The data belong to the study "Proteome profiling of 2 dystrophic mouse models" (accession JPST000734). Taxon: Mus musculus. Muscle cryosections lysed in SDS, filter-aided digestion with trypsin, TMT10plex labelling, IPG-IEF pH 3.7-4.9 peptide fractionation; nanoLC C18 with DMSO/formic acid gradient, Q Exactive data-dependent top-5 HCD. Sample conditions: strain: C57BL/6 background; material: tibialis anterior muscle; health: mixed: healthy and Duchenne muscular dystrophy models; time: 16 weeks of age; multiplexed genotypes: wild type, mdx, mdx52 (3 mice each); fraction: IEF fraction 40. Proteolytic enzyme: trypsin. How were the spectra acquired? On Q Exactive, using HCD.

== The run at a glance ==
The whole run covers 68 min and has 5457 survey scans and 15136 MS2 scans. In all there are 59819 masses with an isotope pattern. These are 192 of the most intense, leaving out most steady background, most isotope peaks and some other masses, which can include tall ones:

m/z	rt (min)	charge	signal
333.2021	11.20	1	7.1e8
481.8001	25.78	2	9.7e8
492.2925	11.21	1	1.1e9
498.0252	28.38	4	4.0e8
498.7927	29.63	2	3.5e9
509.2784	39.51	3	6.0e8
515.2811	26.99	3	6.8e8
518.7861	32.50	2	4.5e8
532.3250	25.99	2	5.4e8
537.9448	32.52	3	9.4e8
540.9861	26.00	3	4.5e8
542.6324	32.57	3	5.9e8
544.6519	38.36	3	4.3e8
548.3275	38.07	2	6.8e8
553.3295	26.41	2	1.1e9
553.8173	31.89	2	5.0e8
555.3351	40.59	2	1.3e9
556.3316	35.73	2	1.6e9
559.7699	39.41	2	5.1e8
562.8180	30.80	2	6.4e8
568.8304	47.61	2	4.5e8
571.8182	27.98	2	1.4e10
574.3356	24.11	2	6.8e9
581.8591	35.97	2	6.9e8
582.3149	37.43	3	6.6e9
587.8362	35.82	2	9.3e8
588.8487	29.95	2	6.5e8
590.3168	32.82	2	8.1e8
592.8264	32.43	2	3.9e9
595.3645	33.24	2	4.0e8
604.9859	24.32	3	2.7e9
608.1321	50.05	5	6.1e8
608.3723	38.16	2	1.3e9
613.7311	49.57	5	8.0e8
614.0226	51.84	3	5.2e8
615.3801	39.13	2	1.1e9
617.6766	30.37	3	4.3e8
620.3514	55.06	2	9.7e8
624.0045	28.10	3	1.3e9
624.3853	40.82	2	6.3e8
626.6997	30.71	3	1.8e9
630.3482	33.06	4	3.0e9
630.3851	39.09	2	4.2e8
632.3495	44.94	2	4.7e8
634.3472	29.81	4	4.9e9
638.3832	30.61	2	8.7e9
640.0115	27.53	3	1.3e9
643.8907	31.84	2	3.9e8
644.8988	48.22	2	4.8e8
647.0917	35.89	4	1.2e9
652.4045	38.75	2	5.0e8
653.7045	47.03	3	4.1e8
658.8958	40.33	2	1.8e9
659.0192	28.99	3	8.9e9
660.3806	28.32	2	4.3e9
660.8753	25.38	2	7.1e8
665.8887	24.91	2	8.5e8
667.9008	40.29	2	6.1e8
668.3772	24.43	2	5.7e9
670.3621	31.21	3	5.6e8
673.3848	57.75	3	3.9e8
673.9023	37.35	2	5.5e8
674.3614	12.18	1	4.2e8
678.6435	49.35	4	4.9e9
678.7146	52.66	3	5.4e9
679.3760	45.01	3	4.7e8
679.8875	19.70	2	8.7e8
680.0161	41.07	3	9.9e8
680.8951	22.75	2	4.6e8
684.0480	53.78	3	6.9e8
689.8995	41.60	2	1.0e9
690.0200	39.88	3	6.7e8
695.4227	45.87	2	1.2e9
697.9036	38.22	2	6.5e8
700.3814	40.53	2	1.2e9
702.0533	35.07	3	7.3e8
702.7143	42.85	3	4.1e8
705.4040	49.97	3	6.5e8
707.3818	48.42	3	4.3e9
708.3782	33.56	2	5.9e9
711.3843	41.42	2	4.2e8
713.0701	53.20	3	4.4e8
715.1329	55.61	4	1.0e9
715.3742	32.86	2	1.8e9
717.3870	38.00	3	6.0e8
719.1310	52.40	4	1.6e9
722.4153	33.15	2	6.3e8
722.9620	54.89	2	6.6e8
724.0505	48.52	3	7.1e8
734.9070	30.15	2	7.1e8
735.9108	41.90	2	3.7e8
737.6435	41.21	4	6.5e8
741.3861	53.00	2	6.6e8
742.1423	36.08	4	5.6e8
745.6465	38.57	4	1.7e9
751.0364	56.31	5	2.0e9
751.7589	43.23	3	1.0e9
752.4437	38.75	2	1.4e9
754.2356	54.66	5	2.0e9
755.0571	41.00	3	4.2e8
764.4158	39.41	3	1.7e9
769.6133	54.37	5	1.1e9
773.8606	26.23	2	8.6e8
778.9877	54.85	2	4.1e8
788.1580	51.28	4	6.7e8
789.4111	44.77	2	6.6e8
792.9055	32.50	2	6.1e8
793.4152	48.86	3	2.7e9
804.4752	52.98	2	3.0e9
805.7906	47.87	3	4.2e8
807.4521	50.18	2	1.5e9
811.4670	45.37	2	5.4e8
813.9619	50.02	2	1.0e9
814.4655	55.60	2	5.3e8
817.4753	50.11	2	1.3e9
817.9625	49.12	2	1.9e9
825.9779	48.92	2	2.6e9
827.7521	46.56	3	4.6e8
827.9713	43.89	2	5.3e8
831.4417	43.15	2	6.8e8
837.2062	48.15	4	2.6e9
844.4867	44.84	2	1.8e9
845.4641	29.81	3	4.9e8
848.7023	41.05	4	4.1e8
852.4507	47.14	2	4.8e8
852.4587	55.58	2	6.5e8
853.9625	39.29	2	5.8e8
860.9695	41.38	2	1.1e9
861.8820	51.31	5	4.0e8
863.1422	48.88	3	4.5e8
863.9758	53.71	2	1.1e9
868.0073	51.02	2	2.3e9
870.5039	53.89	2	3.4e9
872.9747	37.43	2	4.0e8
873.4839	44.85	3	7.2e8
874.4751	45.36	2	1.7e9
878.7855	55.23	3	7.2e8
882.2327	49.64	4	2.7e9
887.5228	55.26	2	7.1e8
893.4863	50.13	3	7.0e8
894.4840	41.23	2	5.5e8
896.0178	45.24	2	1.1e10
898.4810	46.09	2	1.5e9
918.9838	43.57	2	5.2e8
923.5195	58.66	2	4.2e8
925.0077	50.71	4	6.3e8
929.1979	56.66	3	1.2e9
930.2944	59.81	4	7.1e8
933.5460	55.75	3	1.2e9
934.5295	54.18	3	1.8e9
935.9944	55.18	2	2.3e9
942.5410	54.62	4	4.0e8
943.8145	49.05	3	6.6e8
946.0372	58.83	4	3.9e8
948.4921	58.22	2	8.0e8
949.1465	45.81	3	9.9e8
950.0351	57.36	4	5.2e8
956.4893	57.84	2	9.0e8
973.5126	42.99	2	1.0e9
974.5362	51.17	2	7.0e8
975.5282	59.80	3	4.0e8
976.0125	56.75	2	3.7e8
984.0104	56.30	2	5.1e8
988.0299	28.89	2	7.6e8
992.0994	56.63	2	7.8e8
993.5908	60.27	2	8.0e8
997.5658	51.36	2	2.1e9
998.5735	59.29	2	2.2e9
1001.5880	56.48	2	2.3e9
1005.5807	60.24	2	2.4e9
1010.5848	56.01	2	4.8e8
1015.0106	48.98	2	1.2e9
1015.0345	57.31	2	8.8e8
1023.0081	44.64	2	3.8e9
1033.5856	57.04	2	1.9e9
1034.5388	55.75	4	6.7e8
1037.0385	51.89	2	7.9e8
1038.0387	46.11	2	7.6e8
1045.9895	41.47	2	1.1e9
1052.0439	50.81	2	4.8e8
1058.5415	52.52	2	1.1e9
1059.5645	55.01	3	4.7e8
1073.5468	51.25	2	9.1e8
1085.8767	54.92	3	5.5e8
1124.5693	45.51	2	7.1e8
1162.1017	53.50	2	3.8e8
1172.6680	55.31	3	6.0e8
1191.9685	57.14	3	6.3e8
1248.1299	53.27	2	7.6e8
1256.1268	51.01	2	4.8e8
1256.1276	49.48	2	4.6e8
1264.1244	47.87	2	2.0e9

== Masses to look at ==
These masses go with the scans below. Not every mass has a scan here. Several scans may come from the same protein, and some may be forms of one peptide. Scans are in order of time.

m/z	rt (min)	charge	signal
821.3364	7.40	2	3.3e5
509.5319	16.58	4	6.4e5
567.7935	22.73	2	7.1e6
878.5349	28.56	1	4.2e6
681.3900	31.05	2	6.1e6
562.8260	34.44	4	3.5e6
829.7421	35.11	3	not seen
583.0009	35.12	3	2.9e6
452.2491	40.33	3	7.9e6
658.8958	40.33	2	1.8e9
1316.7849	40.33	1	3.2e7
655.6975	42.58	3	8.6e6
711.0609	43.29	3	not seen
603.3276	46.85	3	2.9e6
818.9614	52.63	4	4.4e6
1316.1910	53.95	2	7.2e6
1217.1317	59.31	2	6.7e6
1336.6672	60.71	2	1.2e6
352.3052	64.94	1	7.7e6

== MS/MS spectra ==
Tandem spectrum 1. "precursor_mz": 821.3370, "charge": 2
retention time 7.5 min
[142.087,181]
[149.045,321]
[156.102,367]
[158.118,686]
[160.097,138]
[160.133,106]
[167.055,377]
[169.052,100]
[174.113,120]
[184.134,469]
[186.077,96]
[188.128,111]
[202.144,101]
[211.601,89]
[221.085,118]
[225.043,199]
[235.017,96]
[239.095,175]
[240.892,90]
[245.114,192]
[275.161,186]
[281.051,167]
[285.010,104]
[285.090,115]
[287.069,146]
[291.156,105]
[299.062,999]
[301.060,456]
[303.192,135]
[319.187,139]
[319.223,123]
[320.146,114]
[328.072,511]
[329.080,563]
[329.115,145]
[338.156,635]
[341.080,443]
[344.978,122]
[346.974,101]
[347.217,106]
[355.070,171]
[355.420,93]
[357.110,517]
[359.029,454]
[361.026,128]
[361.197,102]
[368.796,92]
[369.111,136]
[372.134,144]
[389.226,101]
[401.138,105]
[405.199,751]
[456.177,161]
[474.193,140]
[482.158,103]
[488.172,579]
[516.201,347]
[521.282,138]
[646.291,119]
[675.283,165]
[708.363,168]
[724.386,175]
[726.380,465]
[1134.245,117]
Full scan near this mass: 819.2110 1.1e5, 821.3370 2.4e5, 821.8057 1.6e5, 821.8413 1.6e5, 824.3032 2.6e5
Candidates: unassigned

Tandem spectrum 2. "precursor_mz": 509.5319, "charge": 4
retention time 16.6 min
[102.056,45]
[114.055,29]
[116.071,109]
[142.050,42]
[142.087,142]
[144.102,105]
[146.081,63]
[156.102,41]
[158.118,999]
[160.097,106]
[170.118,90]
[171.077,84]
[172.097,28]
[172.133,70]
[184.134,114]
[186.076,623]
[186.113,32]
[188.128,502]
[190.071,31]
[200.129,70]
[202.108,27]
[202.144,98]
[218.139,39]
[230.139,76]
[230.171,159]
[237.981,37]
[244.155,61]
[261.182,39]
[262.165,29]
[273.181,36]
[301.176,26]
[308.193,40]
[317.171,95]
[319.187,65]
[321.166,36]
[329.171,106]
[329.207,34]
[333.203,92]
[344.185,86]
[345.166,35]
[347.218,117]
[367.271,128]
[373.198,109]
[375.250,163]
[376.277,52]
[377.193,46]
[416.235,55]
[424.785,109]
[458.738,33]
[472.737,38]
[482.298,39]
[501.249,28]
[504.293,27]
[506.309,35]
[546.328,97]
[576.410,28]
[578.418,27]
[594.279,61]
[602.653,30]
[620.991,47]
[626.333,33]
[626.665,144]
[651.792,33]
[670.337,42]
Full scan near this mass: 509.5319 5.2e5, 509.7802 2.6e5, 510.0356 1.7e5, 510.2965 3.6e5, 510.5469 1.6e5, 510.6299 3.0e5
Candidates:
#1 [+229.1629]-ADRDQEGADDK[+229.1629]K[+229.1629] [0.90]
Peak annotations: immonium E 102.06, whole tag 230.17, b4++ 344.19, y2++ 367.27, y1+ 376.28, b2+ 416.24, y3++ 424.79, b6++ 472.74, y4++ 482.30, b7++ 501.25, y6++ 546.33, b9++ 594.28, b10++ 651.79, b4-NH3+ 670.34

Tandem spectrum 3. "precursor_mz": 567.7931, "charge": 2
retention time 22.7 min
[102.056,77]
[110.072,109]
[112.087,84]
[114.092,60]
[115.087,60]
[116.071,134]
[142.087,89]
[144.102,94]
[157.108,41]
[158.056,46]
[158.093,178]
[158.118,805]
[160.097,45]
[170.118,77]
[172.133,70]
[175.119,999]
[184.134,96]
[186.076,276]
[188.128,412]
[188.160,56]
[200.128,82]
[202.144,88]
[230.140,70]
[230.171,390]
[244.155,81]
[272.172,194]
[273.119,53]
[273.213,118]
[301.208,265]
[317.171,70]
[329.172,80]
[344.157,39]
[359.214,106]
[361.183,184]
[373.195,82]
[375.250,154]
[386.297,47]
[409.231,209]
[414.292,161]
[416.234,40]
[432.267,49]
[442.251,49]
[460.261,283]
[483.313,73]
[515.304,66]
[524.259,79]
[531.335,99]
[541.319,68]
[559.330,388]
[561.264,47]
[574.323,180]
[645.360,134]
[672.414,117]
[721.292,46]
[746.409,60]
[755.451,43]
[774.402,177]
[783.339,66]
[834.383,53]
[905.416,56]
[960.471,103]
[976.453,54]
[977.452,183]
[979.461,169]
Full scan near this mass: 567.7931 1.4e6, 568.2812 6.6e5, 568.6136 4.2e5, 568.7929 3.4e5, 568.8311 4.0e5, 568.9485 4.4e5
Candidates:
#1 [+229.1629]-ALC[+57.0215]AEADR [0.99]
Peak annotations: immonium E 102.06, immonium R-NH3 112.09, y1-H2O+ 157.11, y1-NH3+ 158.09, y1+ 175.12, whole tag 230.17, y2-NH3+ 273.12, a1+ 273.21, b1+ 301.21, y3-NH3+ 344.16, y3+ 361.18, a2+ 386.30, b2+ 414.29, y5+ 561.26, b3+ 574.32, b4+ 645.36, y6+ 721.29, a5+ 746.41, b5+ 774.40, y7+ 834.38, b7+ 960.47

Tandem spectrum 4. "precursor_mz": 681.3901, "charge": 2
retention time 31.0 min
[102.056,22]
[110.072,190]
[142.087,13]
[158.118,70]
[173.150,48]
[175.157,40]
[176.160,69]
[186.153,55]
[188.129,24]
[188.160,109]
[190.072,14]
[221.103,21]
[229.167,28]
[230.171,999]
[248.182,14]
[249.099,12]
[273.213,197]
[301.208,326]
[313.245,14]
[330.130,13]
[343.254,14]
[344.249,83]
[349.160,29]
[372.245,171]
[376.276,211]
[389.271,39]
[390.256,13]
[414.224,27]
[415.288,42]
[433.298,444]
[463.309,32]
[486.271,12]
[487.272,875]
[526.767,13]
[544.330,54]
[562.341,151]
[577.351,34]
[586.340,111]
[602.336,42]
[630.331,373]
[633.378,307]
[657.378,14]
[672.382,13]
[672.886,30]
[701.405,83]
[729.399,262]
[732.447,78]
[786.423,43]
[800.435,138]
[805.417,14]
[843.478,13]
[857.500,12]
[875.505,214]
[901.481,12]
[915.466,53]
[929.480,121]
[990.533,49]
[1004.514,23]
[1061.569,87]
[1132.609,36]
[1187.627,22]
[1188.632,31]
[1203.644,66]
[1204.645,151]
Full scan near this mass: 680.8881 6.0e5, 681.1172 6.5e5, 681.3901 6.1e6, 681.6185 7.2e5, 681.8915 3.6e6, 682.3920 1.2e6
Candidates:
#1 [+229.1629]-AADE[+14.0157]VAEGK[+229.1629] [0.90]
Peak annotations: immonium E 102.06, whole tag 230.17, a1+ 273.21, b1+ 301.21, internal-ADE[+14.0157] 330.13, a2+ 344.25, b2+ 372.25, y1+ 376.28, y2-H2O+ 415.29, y2+ 433.30, b3+ 487.27, y3-H2O+ 544.33, y3+ 562.34, a4+ 602.34, b4+ 630.33, y4+ 633.38, parent-H2O++ 672.38, a5+ 701.41, b5+ 729.40, y5+ 732.45, b6+ 800.44, y6-H2O+ 857.50, y6+ 875.51, a7+ 901.48, b7+ 929.48, y7+ 990.53, y8+ 1061.57

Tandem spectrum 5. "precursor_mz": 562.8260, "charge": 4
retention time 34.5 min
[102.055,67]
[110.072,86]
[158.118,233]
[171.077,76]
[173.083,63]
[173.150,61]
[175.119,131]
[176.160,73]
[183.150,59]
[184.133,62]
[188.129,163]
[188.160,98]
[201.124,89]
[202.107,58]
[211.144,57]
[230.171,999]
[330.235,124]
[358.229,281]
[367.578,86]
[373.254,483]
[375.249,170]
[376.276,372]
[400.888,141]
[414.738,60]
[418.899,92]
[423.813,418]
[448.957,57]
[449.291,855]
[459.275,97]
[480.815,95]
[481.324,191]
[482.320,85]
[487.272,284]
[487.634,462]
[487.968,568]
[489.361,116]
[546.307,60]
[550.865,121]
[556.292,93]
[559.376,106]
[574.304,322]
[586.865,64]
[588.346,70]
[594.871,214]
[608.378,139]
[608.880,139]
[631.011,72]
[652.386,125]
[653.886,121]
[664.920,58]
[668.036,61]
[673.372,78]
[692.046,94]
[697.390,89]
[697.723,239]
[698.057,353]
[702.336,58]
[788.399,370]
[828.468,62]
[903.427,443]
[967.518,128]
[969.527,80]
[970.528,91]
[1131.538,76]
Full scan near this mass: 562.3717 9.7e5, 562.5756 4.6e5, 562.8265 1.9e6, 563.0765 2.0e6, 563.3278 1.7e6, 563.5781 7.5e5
Candidates:
#1 [+229.1629]-QESVDDLDRDK[+229.1629]LK[+229.1629] [0.99]
Peak annotations: immonium E 102.06, whole tag 230.17, a1+ 330.24, b1+ 358.23, y5+++ 373.25, y1+ 376.28, y3++ 423.81, y7+++ 449.29, a2+ 459.28, y4++ 481.32, b2+ 487.27, y8+++ 487.63, y8+++ 13C 487.97, y2+ 489.36, a3+ 546.31, y5-NH3++ 550.87, b3-H2O+ 556.29, y5++ 559.38, b3+ 574.30, y6-NH3++ 608.38, y6-NH3++ 13C 608.88, y7-NH3++ 664.92, b4+ 673.37, b5+ 788.40, b6+ 903.43, b8+ 1131.54

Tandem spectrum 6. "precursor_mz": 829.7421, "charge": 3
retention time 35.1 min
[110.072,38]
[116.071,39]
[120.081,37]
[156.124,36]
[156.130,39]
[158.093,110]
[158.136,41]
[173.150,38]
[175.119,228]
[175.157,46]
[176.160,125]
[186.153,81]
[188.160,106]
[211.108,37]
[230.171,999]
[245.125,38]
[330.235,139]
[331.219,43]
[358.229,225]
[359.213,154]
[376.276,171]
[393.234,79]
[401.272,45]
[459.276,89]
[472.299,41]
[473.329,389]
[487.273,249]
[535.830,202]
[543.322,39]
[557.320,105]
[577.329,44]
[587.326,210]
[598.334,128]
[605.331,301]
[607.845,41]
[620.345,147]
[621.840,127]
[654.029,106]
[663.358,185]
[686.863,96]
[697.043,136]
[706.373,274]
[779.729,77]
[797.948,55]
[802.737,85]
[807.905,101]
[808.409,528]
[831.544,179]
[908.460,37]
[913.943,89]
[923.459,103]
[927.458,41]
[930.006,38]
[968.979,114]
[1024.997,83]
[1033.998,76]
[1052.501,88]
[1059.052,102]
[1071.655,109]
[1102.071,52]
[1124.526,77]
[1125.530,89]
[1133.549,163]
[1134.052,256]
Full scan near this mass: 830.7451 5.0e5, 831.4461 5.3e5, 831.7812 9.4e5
Candidates:
#1 [+229.1629]-QEM[+15.9949]GK[+229.1629]EEEENE[+14.0157]SFGLSR [0.35]
Peak annotations: immonium F 120.08, y1-NH3+ 158.09, y1+ 175.12, whole tag 230.17, y2-NH3+ 245.13, a1+ 330.24, b1+ 358.23, a2+ 459.28, b2+ 487.27, parent-CH4SO+++ 808.41, y8+ 923.46, y14++ 927.46, y9+ 1052.50

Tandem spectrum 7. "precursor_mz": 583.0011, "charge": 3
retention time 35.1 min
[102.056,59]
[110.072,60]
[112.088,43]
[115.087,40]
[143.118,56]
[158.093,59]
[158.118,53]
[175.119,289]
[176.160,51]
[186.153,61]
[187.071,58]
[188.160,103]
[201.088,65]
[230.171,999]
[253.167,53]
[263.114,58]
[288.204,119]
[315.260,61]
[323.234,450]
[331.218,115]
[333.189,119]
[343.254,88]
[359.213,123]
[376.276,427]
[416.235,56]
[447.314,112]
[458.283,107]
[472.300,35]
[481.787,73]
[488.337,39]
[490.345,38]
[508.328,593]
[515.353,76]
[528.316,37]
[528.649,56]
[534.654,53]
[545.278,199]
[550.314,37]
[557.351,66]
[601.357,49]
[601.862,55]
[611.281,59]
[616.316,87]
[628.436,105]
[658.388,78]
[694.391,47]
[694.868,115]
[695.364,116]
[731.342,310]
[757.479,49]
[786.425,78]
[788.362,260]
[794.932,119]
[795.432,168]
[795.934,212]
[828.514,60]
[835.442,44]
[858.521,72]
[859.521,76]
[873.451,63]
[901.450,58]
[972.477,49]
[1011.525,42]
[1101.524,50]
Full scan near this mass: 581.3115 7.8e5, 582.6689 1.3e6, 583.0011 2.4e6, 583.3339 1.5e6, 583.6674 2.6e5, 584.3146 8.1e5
Candidates:
#1 [+229.1629]-K[+100.0160]AQEDAEK[+229.1629]LR at M+1 [0.90]
Peak annotations: immonium E 102.06, immonium R-NH3 112.09, y1-NH3+ 158.09, y1+ 175.12, whole tag 230.17, y2+ 288.20, y3++ 323.23, b1+ 458.28, y3-NH3+ 628.44, y4-NH3+ 757.48, b4+ 786.43, y5-NH3+ 828.51, a5+ 873.45, b5+ 901.45, b6+ 972.48, b7+ 1101.52
Probable co-eluting peptide: [+229.1629]-EGEADGIAELRK[+229.1629]/3 at m/z 582.66, with y1+ 376.28, b2+ 416.24, b3+ 545.28, b4+ 616.32, b5+ 731.34, b6+ 788.36

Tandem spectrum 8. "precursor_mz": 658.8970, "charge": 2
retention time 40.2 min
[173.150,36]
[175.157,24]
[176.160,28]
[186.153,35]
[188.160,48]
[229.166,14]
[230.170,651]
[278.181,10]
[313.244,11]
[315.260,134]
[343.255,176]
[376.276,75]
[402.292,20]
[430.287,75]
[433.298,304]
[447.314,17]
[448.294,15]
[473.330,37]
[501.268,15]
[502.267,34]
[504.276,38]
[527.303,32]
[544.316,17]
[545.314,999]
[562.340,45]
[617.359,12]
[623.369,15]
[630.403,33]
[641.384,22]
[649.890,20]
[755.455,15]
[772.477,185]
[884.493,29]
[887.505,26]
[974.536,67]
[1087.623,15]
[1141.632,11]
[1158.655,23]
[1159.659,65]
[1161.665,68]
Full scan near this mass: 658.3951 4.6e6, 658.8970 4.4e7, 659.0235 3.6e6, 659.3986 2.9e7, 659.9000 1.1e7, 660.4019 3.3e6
Candidates:
#1 [+229.1629]-LSDIPEGK[+229.1629] [0.99]
Peak annotations: whole tag 230.17, a1+ 315.26, b1+ 343.26, y1+ 376.28, a2+ 402.29, b2+ 430.29, y2+ 433.30, b3-H2O+ 527.30, b3+ 545.31, y3+ 562.34, y4-H2O+ 641.38, parent-H2O++ 649.89, b5+ 755.46, y5+ 772.48, b6+ 884.49, y6+ 887.51, y7+ 974.54

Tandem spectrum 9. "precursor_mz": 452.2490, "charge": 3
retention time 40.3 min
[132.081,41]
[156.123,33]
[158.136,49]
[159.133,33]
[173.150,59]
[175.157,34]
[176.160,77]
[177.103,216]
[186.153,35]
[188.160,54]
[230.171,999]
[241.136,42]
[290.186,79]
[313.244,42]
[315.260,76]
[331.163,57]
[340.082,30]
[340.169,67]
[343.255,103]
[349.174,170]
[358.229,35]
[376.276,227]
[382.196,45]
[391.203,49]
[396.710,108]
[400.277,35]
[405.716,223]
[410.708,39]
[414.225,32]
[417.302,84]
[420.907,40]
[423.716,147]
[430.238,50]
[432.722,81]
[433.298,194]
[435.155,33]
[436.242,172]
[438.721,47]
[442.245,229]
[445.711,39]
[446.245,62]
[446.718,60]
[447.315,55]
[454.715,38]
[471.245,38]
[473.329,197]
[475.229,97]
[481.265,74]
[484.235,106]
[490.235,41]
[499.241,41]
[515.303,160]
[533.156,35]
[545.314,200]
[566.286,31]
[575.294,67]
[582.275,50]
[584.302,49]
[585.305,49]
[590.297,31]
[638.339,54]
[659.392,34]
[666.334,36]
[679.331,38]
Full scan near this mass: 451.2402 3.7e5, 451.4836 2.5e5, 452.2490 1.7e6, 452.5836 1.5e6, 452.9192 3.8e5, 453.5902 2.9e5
Against scan 8, this peptide measures about 37.95 Da heavier. Shared peaks include scan 8's b1+, b3+, y1+ and y2+.
Candidates:
#1 [+229.1629]-LSDIPEGK[+229.1629] with a calcium ion in place of two protons (+37.947 Da) (unlocalised) [0.90]
Peak annotations: whole tag 230.17, a1+ 315.26, y4-H2O++ 340.17, b1+ 343.26, y4++ 349.17, y1+ 376.28, y5-H2O++ 396.71, y5++ 405.72, y2+ 433.30, internal-IPE[+37.9469]G 435.16, parent-H2O+++ 446.25, y6-NH3++ 454.72, b3+ 545.31, y3-H2O+ 582.28, y4-H2O+ 679.33

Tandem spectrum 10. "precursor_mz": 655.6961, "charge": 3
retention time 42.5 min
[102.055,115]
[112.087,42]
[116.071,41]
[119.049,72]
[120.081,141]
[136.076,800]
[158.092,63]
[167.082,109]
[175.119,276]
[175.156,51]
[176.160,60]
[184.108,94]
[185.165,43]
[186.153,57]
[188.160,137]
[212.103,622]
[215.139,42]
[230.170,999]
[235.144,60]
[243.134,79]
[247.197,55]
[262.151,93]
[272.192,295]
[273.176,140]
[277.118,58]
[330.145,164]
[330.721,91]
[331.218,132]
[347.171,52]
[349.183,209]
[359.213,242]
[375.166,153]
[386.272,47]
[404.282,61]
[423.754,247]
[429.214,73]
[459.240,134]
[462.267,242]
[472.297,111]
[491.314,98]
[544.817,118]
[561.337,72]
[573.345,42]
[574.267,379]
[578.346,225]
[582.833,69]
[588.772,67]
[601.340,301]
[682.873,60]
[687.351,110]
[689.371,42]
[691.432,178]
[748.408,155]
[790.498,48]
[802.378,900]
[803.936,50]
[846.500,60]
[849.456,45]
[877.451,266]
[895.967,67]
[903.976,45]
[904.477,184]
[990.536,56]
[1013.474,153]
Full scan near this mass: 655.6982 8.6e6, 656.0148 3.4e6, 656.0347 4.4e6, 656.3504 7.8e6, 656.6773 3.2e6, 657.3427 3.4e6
Candidates:
#1 [+229.1629]-ELEFELEGEQK[+229.1629]R [0.99]
Peak annotations: immonium E 102.06, immonium R-NH3 112.09, immonium F 120.08, y1-NH3+ 158.09, y1+ 175.12, whole tag 230.17, y3++ 330.72, a1+ 331.22, b1+ 359.21, y5++ 423.75, b2+ 472.30, y7++ 544.82, a3+ 573.35, b3+ 601.34, y9++ 682.87, b4+ 748.41, y11++ 803.94, y5+ 846.50, a5+ 849.46, b5+ 877.45, b6+ 990.54

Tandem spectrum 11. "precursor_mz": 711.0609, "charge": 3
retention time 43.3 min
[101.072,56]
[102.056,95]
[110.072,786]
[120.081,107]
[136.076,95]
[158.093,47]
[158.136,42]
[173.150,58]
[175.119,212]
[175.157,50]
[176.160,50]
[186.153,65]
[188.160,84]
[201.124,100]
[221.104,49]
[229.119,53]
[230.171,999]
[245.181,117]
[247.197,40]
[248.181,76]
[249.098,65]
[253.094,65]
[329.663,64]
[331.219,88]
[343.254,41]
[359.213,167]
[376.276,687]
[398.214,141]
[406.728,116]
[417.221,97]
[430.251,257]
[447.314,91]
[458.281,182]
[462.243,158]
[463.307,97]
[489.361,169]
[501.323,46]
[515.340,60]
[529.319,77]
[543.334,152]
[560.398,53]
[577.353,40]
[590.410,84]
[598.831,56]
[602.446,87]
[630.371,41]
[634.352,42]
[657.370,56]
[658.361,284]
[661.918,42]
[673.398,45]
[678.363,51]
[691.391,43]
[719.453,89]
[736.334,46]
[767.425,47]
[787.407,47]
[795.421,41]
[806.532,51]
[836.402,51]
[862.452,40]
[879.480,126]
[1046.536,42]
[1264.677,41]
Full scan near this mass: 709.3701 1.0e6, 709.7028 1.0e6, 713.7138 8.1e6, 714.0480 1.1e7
Candidates:
#1 [+229.1629]-K[+100.0160]AEHQVGEDGFLLK[+229.1629] at M+2 [0.90]
Peak annotations: immonium Q 101.07, immonium E 102.06, immonium H 110.07, immonium F 120.08, whole tag 230.17, y2++ 245.18, y1+ 376.28, b4++ 398.21, b1+ 458.28, b5++ 462.24, y2+ 489.36, a2+ 501.32, b2+ 529.32, y3+ 602.45, a3+ 630.37, b3+ 658.36, a4+ 767.43, b4+ 795.42, y5+ 806.53

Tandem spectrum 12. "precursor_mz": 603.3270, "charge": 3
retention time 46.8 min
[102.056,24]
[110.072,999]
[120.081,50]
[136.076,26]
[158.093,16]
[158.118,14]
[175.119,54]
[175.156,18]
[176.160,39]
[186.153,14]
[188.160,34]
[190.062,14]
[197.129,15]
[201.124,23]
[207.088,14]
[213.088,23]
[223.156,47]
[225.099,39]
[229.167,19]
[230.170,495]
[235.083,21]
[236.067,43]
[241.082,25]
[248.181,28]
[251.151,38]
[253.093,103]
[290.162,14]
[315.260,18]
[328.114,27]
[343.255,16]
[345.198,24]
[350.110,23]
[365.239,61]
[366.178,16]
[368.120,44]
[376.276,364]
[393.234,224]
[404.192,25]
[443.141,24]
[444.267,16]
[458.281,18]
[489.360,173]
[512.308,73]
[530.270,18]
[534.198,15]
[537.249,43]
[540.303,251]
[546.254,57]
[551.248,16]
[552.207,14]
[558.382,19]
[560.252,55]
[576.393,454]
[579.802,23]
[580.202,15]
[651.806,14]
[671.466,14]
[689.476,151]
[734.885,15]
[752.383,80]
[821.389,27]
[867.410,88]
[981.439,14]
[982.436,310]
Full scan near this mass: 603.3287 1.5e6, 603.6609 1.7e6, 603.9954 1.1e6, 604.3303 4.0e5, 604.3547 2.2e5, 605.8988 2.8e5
Candidates:
#1 [+229.1629]-YFPDDDHLSLK[+229.1629] [0.99]
Peak annotations: immonium H 110.07, immonium F 120.08, immonium Y 136.08, internal-LS 201.12, internal-PD 213.09, internal-HL-CO 223.16, internal-DH-CO 225.10, whole tag 230.17, internal-HL 251.15, internal-DH 253.09, internal-PDD 328.11, a1+ 365.24, internal-DHL 366.18, internal-DDH 368.12, y1+ 376.28, b1+ 393.23, internal-PDDD 443.14, y2+ 489.36, a2+ 512.31, b2+ 540.30, b7-H2O++ 551.25, y3-H2O+ 558.38, b7++ 560.25, y3+ 576.39, internal-PDDDH 580.20, y4-H2O+ 671.47, y4+ 689.48, b4+ 752.38, b5+ 867.41, b6+ 982.44

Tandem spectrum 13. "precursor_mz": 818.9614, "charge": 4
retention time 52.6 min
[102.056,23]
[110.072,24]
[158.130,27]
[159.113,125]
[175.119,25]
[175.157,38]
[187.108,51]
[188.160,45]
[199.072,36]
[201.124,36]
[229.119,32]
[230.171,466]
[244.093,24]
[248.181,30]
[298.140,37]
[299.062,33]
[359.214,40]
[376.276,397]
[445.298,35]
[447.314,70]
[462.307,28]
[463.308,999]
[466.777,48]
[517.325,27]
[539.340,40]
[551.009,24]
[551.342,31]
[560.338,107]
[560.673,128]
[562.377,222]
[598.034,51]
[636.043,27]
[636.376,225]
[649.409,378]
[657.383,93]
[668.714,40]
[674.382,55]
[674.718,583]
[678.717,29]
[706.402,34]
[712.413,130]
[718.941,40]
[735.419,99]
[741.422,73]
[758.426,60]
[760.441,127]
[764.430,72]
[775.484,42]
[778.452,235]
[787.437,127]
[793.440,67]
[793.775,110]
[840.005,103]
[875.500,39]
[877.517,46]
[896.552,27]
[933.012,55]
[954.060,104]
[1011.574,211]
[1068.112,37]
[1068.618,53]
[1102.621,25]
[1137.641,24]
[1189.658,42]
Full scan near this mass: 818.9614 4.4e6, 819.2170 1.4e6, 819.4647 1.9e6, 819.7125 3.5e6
Candidates:
#1 [+229.1629]-EK[+229.1629]SEFK[+229.1629]LEIDDLSSSVESVSK[+229.1629] [0.99]
Peak annotations: immonium E 102.06, internal-SV-CO 159.11, internal-SV 187.11, internal-LS 201.12, internal-ID 229.12, whole tag 230.17, b1+ 359.21, y1+ 376.28, y2-H2O+ 445.30, y2+ 463.31, b4++ 466.78, b7+++ 517.33, b8+++ 560.34, b8+++ 13C 560.67, y3+ 562.38, b9+++ 598.03, b10+++ 636.38, y4+ 649.41, b11+++ 674.72, b12+++ 712.41, b6++ 718.94, b13+++ 741.42, y5-H2O+ 760.44, b7++ 775.48, y5+ 778.45, b8++ 840.01, y6+ 877.52, b9++ 896.55, b10++ 954.06, b11++ 1011.57, b12++ 1068.11, b12++ 13C 1068.62, b13-H2O++ 1102.62, b15-H2O++ 1189.66

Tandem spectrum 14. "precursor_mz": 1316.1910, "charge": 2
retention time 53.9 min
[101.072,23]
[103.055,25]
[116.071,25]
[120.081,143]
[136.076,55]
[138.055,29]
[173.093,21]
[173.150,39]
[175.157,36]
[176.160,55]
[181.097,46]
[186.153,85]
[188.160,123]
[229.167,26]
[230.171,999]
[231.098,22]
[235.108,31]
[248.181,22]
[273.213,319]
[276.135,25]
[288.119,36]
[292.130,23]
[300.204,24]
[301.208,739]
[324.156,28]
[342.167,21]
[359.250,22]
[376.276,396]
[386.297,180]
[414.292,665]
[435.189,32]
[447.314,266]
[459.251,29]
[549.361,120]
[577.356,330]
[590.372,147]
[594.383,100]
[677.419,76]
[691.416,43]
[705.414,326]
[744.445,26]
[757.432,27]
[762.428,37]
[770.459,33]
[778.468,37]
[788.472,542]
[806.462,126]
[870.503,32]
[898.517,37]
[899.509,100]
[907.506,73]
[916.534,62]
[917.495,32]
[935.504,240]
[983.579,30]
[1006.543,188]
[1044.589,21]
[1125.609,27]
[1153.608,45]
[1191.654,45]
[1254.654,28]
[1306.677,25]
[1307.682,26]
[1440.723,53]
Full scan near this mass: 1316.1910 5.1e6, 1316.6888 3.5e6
Candidates:
#1 [+229.1629]-ALYQTEAFTADFQQPTE[+14.0157]AK[+229.1629] [0.90]
Peak annotations: immonium Q 101.07, immonium F 120.08, immonium Y 136.08, internal-TA 173.09, whole tag 230.17, internal-TE 231.10, a1+ 273.21, internal-FQ 276.14, internal-TAD 288.12, internal-YQ 292.13, b1+ 301.21, internal-PTE[+14.0157]-H2O 324.16, internal-PTE[+14.0157] 342.17, y1-NH3+ 359.25, y1+ 376.28, a2+ 386.30, b2+ 414.29, internal-FTAD 435.19, y2+ 447.31, a3+ 549.36, b3+ 577.36, y3+ 590.37, a4+ 677.42, y4+ 691.42, b4+ 705.41, y5-H2O+ 770.46, a5+ 778.47, y5+ 788.47, b5+ 806.46, y6-H2O+ 898.52, y6-NH3+ 899.51, a6+ 907.51, y6+ 916.53, b6-H2O+ 917.50, b6+ 935.50, b7+ 1006.54, y7+ 1044.59, a8+ 1125.61, b8+ 1153.61, y8+ 1191.65, b9+ 1254.65, y9+ 1306.68, parent-NH3++ 1307.68, b11+ 1440.72

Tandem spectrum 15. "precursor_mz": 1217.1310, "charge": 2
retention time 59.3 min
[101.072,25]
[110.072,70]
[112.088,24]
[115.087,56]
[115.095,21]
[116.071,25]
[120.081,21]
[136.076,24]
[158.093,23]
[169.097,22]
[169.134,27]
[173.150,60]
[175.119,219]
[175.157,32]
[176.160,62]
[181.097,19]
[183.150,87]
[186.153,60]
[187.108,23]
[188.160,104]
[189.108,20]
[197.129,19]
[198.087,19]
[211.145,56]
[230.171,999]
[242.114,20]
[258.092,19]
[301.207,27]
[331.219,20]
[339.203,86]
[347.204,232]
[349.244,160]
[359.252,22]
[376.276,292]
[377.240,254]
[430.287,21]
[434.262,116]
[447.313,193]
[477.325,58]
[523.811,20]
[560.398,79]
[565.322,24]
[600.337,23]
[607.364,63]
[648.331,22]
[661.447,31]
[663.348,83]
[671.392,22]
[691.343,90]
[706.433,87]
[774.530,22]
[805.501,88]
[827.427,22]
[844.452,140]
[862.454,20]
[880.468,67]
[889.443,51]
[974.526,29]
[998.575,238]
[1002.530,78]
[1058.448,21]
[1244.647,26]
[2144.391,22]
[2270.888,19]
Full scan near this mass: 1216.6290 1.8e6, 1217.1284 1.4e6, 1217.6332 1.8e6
Candidates:
#1 [+229.1629]-FGPC[+57.0215]PTLWASLEPVSVDTAR at M+1 [0.99]
Peak annotations: immonium R-NH3 112.09, immonium F 120.08, y1-NH3+ 158.09, y1+ 175.12, whole tag 230.17, y3+ 347.20, a1+ 349.24, b1+ 377.24, b2+ 434.26, y6+ 648.33, a4+ 663.35, b4+ 691.34, y8-NH3+ 827.43, y8+ 844.45, y16-H2O++ 862.45, b6+ 889.44, b7+ 1002.53, y12+ 1244.65

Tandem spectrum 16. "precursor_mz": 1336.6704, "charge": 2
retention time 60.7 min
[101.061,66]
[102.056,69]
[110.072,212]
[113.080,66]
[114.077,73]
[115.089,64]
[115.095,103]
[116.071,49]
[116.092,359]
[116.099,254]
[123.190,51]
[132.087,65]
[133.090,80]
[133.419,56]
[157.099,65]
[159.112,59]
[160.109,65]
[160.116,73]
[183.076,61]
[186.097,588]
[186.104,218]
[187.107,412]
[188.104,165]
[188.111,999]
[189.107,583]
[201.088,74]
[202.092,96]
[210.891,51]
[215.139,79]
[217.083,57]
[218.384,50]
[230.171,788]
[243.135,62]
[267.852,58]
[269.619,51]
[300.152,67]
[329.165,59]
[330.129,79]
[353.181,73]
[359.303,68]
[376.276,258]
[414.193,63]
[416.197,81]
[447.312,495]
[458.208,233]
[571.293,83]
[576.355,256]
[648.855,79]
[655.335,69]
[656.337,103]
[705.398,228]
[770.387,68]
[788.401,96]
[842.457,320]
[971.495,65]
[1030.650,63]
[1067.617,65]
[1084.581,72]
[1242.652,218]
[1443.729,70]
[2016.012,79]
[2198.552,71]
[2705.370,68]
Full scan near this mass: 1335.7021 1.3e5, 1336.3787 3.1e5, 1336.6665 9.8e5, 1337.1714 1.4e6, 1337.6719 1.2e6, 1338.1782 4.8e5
Candidates:
#1 [+229.1629]-ADIQM[+15.9949]ALEEAEAALEHEEAK[+229.1629] [0.90]
Peak annotations: immonium E 102.06, immonium H 110.07, whole tag 230.17, internal-EEA 330.13, y1+ 376.28, y2+ 447.31, y3+ 576.36, y4+ 705.40, y5+ 842.46, y6+ 971.50, y7+ 1084.58

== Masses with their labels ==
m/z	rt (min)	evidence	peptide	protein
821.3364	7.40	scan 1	no label	-
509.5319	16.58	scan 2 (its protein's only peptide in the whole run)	[+229.1629]-ADRDQEGADDK[+229.1629]K[+229.1629]	Rbm20 (rests on one peptide)
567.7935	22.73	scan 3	[+229.1629]-ALC[+57.0215]AEADR	Sptan1
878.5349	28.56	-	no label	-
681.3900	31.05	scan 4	[+229.1629]-AADE[+14.0157]VAEGK[+229.1629]	Fh
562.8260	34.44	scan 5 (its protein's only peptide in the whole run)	[+229.1629]-QESVDDLDRDK[+229.1629]LK[+229.1629]	Mast4 (rests on one peptide)
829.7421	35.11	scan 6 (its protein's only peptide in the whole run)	[+229.1629]-QEM[+15.9949]GK[+229.1629]EEEENE[+14.0157]SFGLSR (only a guess)	Nexn, if the peptide is right (rests on one peptide)
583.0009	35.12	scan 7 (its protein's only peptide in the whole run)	[+229.1629]-K[+100.0160]AQEDAEK[+229.1629]LR at M+1	Rabep1 (rests on one peptide)
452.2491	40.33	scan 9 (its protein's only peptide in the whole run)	[+229.1629]-LSDIPEGK[+229.1629] + a calcium ion in place of two protons (+37.947 Da) (site open)	Uqcrfs1 (rests on one peptide)
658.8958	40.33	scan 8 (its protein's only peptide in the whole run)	[+229.1629]-LSDIPEGK[+229.1629]	Uqcrfs1 (rests on one peptide)
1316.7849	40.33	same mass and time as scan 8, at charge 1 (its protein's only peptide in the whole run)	[+229.1629]-LSDIPEGK[+229.1629]	Uqcrfs1 (rests on one peptide)
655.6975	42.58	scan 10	[+229.1629]-ELEFELEGEQK[+229.1629]R	Myh3
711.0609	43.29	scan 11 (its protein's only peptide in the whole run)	[+229.1629]-K[+100.0160]AEHQVGEDGFLLK[+229.1629] at M+2	Stat5a (or a close relative) (rests on one peptide)
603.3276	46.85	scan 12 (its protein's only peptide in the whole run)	[+229.1629]-YFPDDDHLSLK[+229.1629]	Cwf19l2 (rests on one peptide)
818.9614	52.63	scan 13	[+229.1629]-EK[+229.1629]SEFK[+229.1629]LEIDDLSSSVESVSK[+229.1629]	Myh3
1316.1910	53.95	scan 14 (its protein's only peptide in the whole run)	[+229.1629]-ALYQTEAFTADFQQPTE[+14.0157]AK[+229.1629]	Serpina3k (rests on one peptide)
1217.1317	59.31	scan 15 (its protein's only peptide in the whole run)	[+229.1629]-FGPC[+57.0215]PTLWASLEPVSVDTAR at M+1	Fhod1 (rests on one peptide)
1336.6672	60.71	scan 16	[+229.1629]-ADIQM[+15.9949]ALEEAEAALEHEEAK[+229.1629]	Myh3
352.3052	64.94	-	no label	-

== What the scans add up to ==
- Scans 10, 13 and 16: 3 peptides of Myosin-3 (Myh3, P13541). These scans cover residues 1221-1241, 1539-1558 and 1822-1833 of its 1940 residues.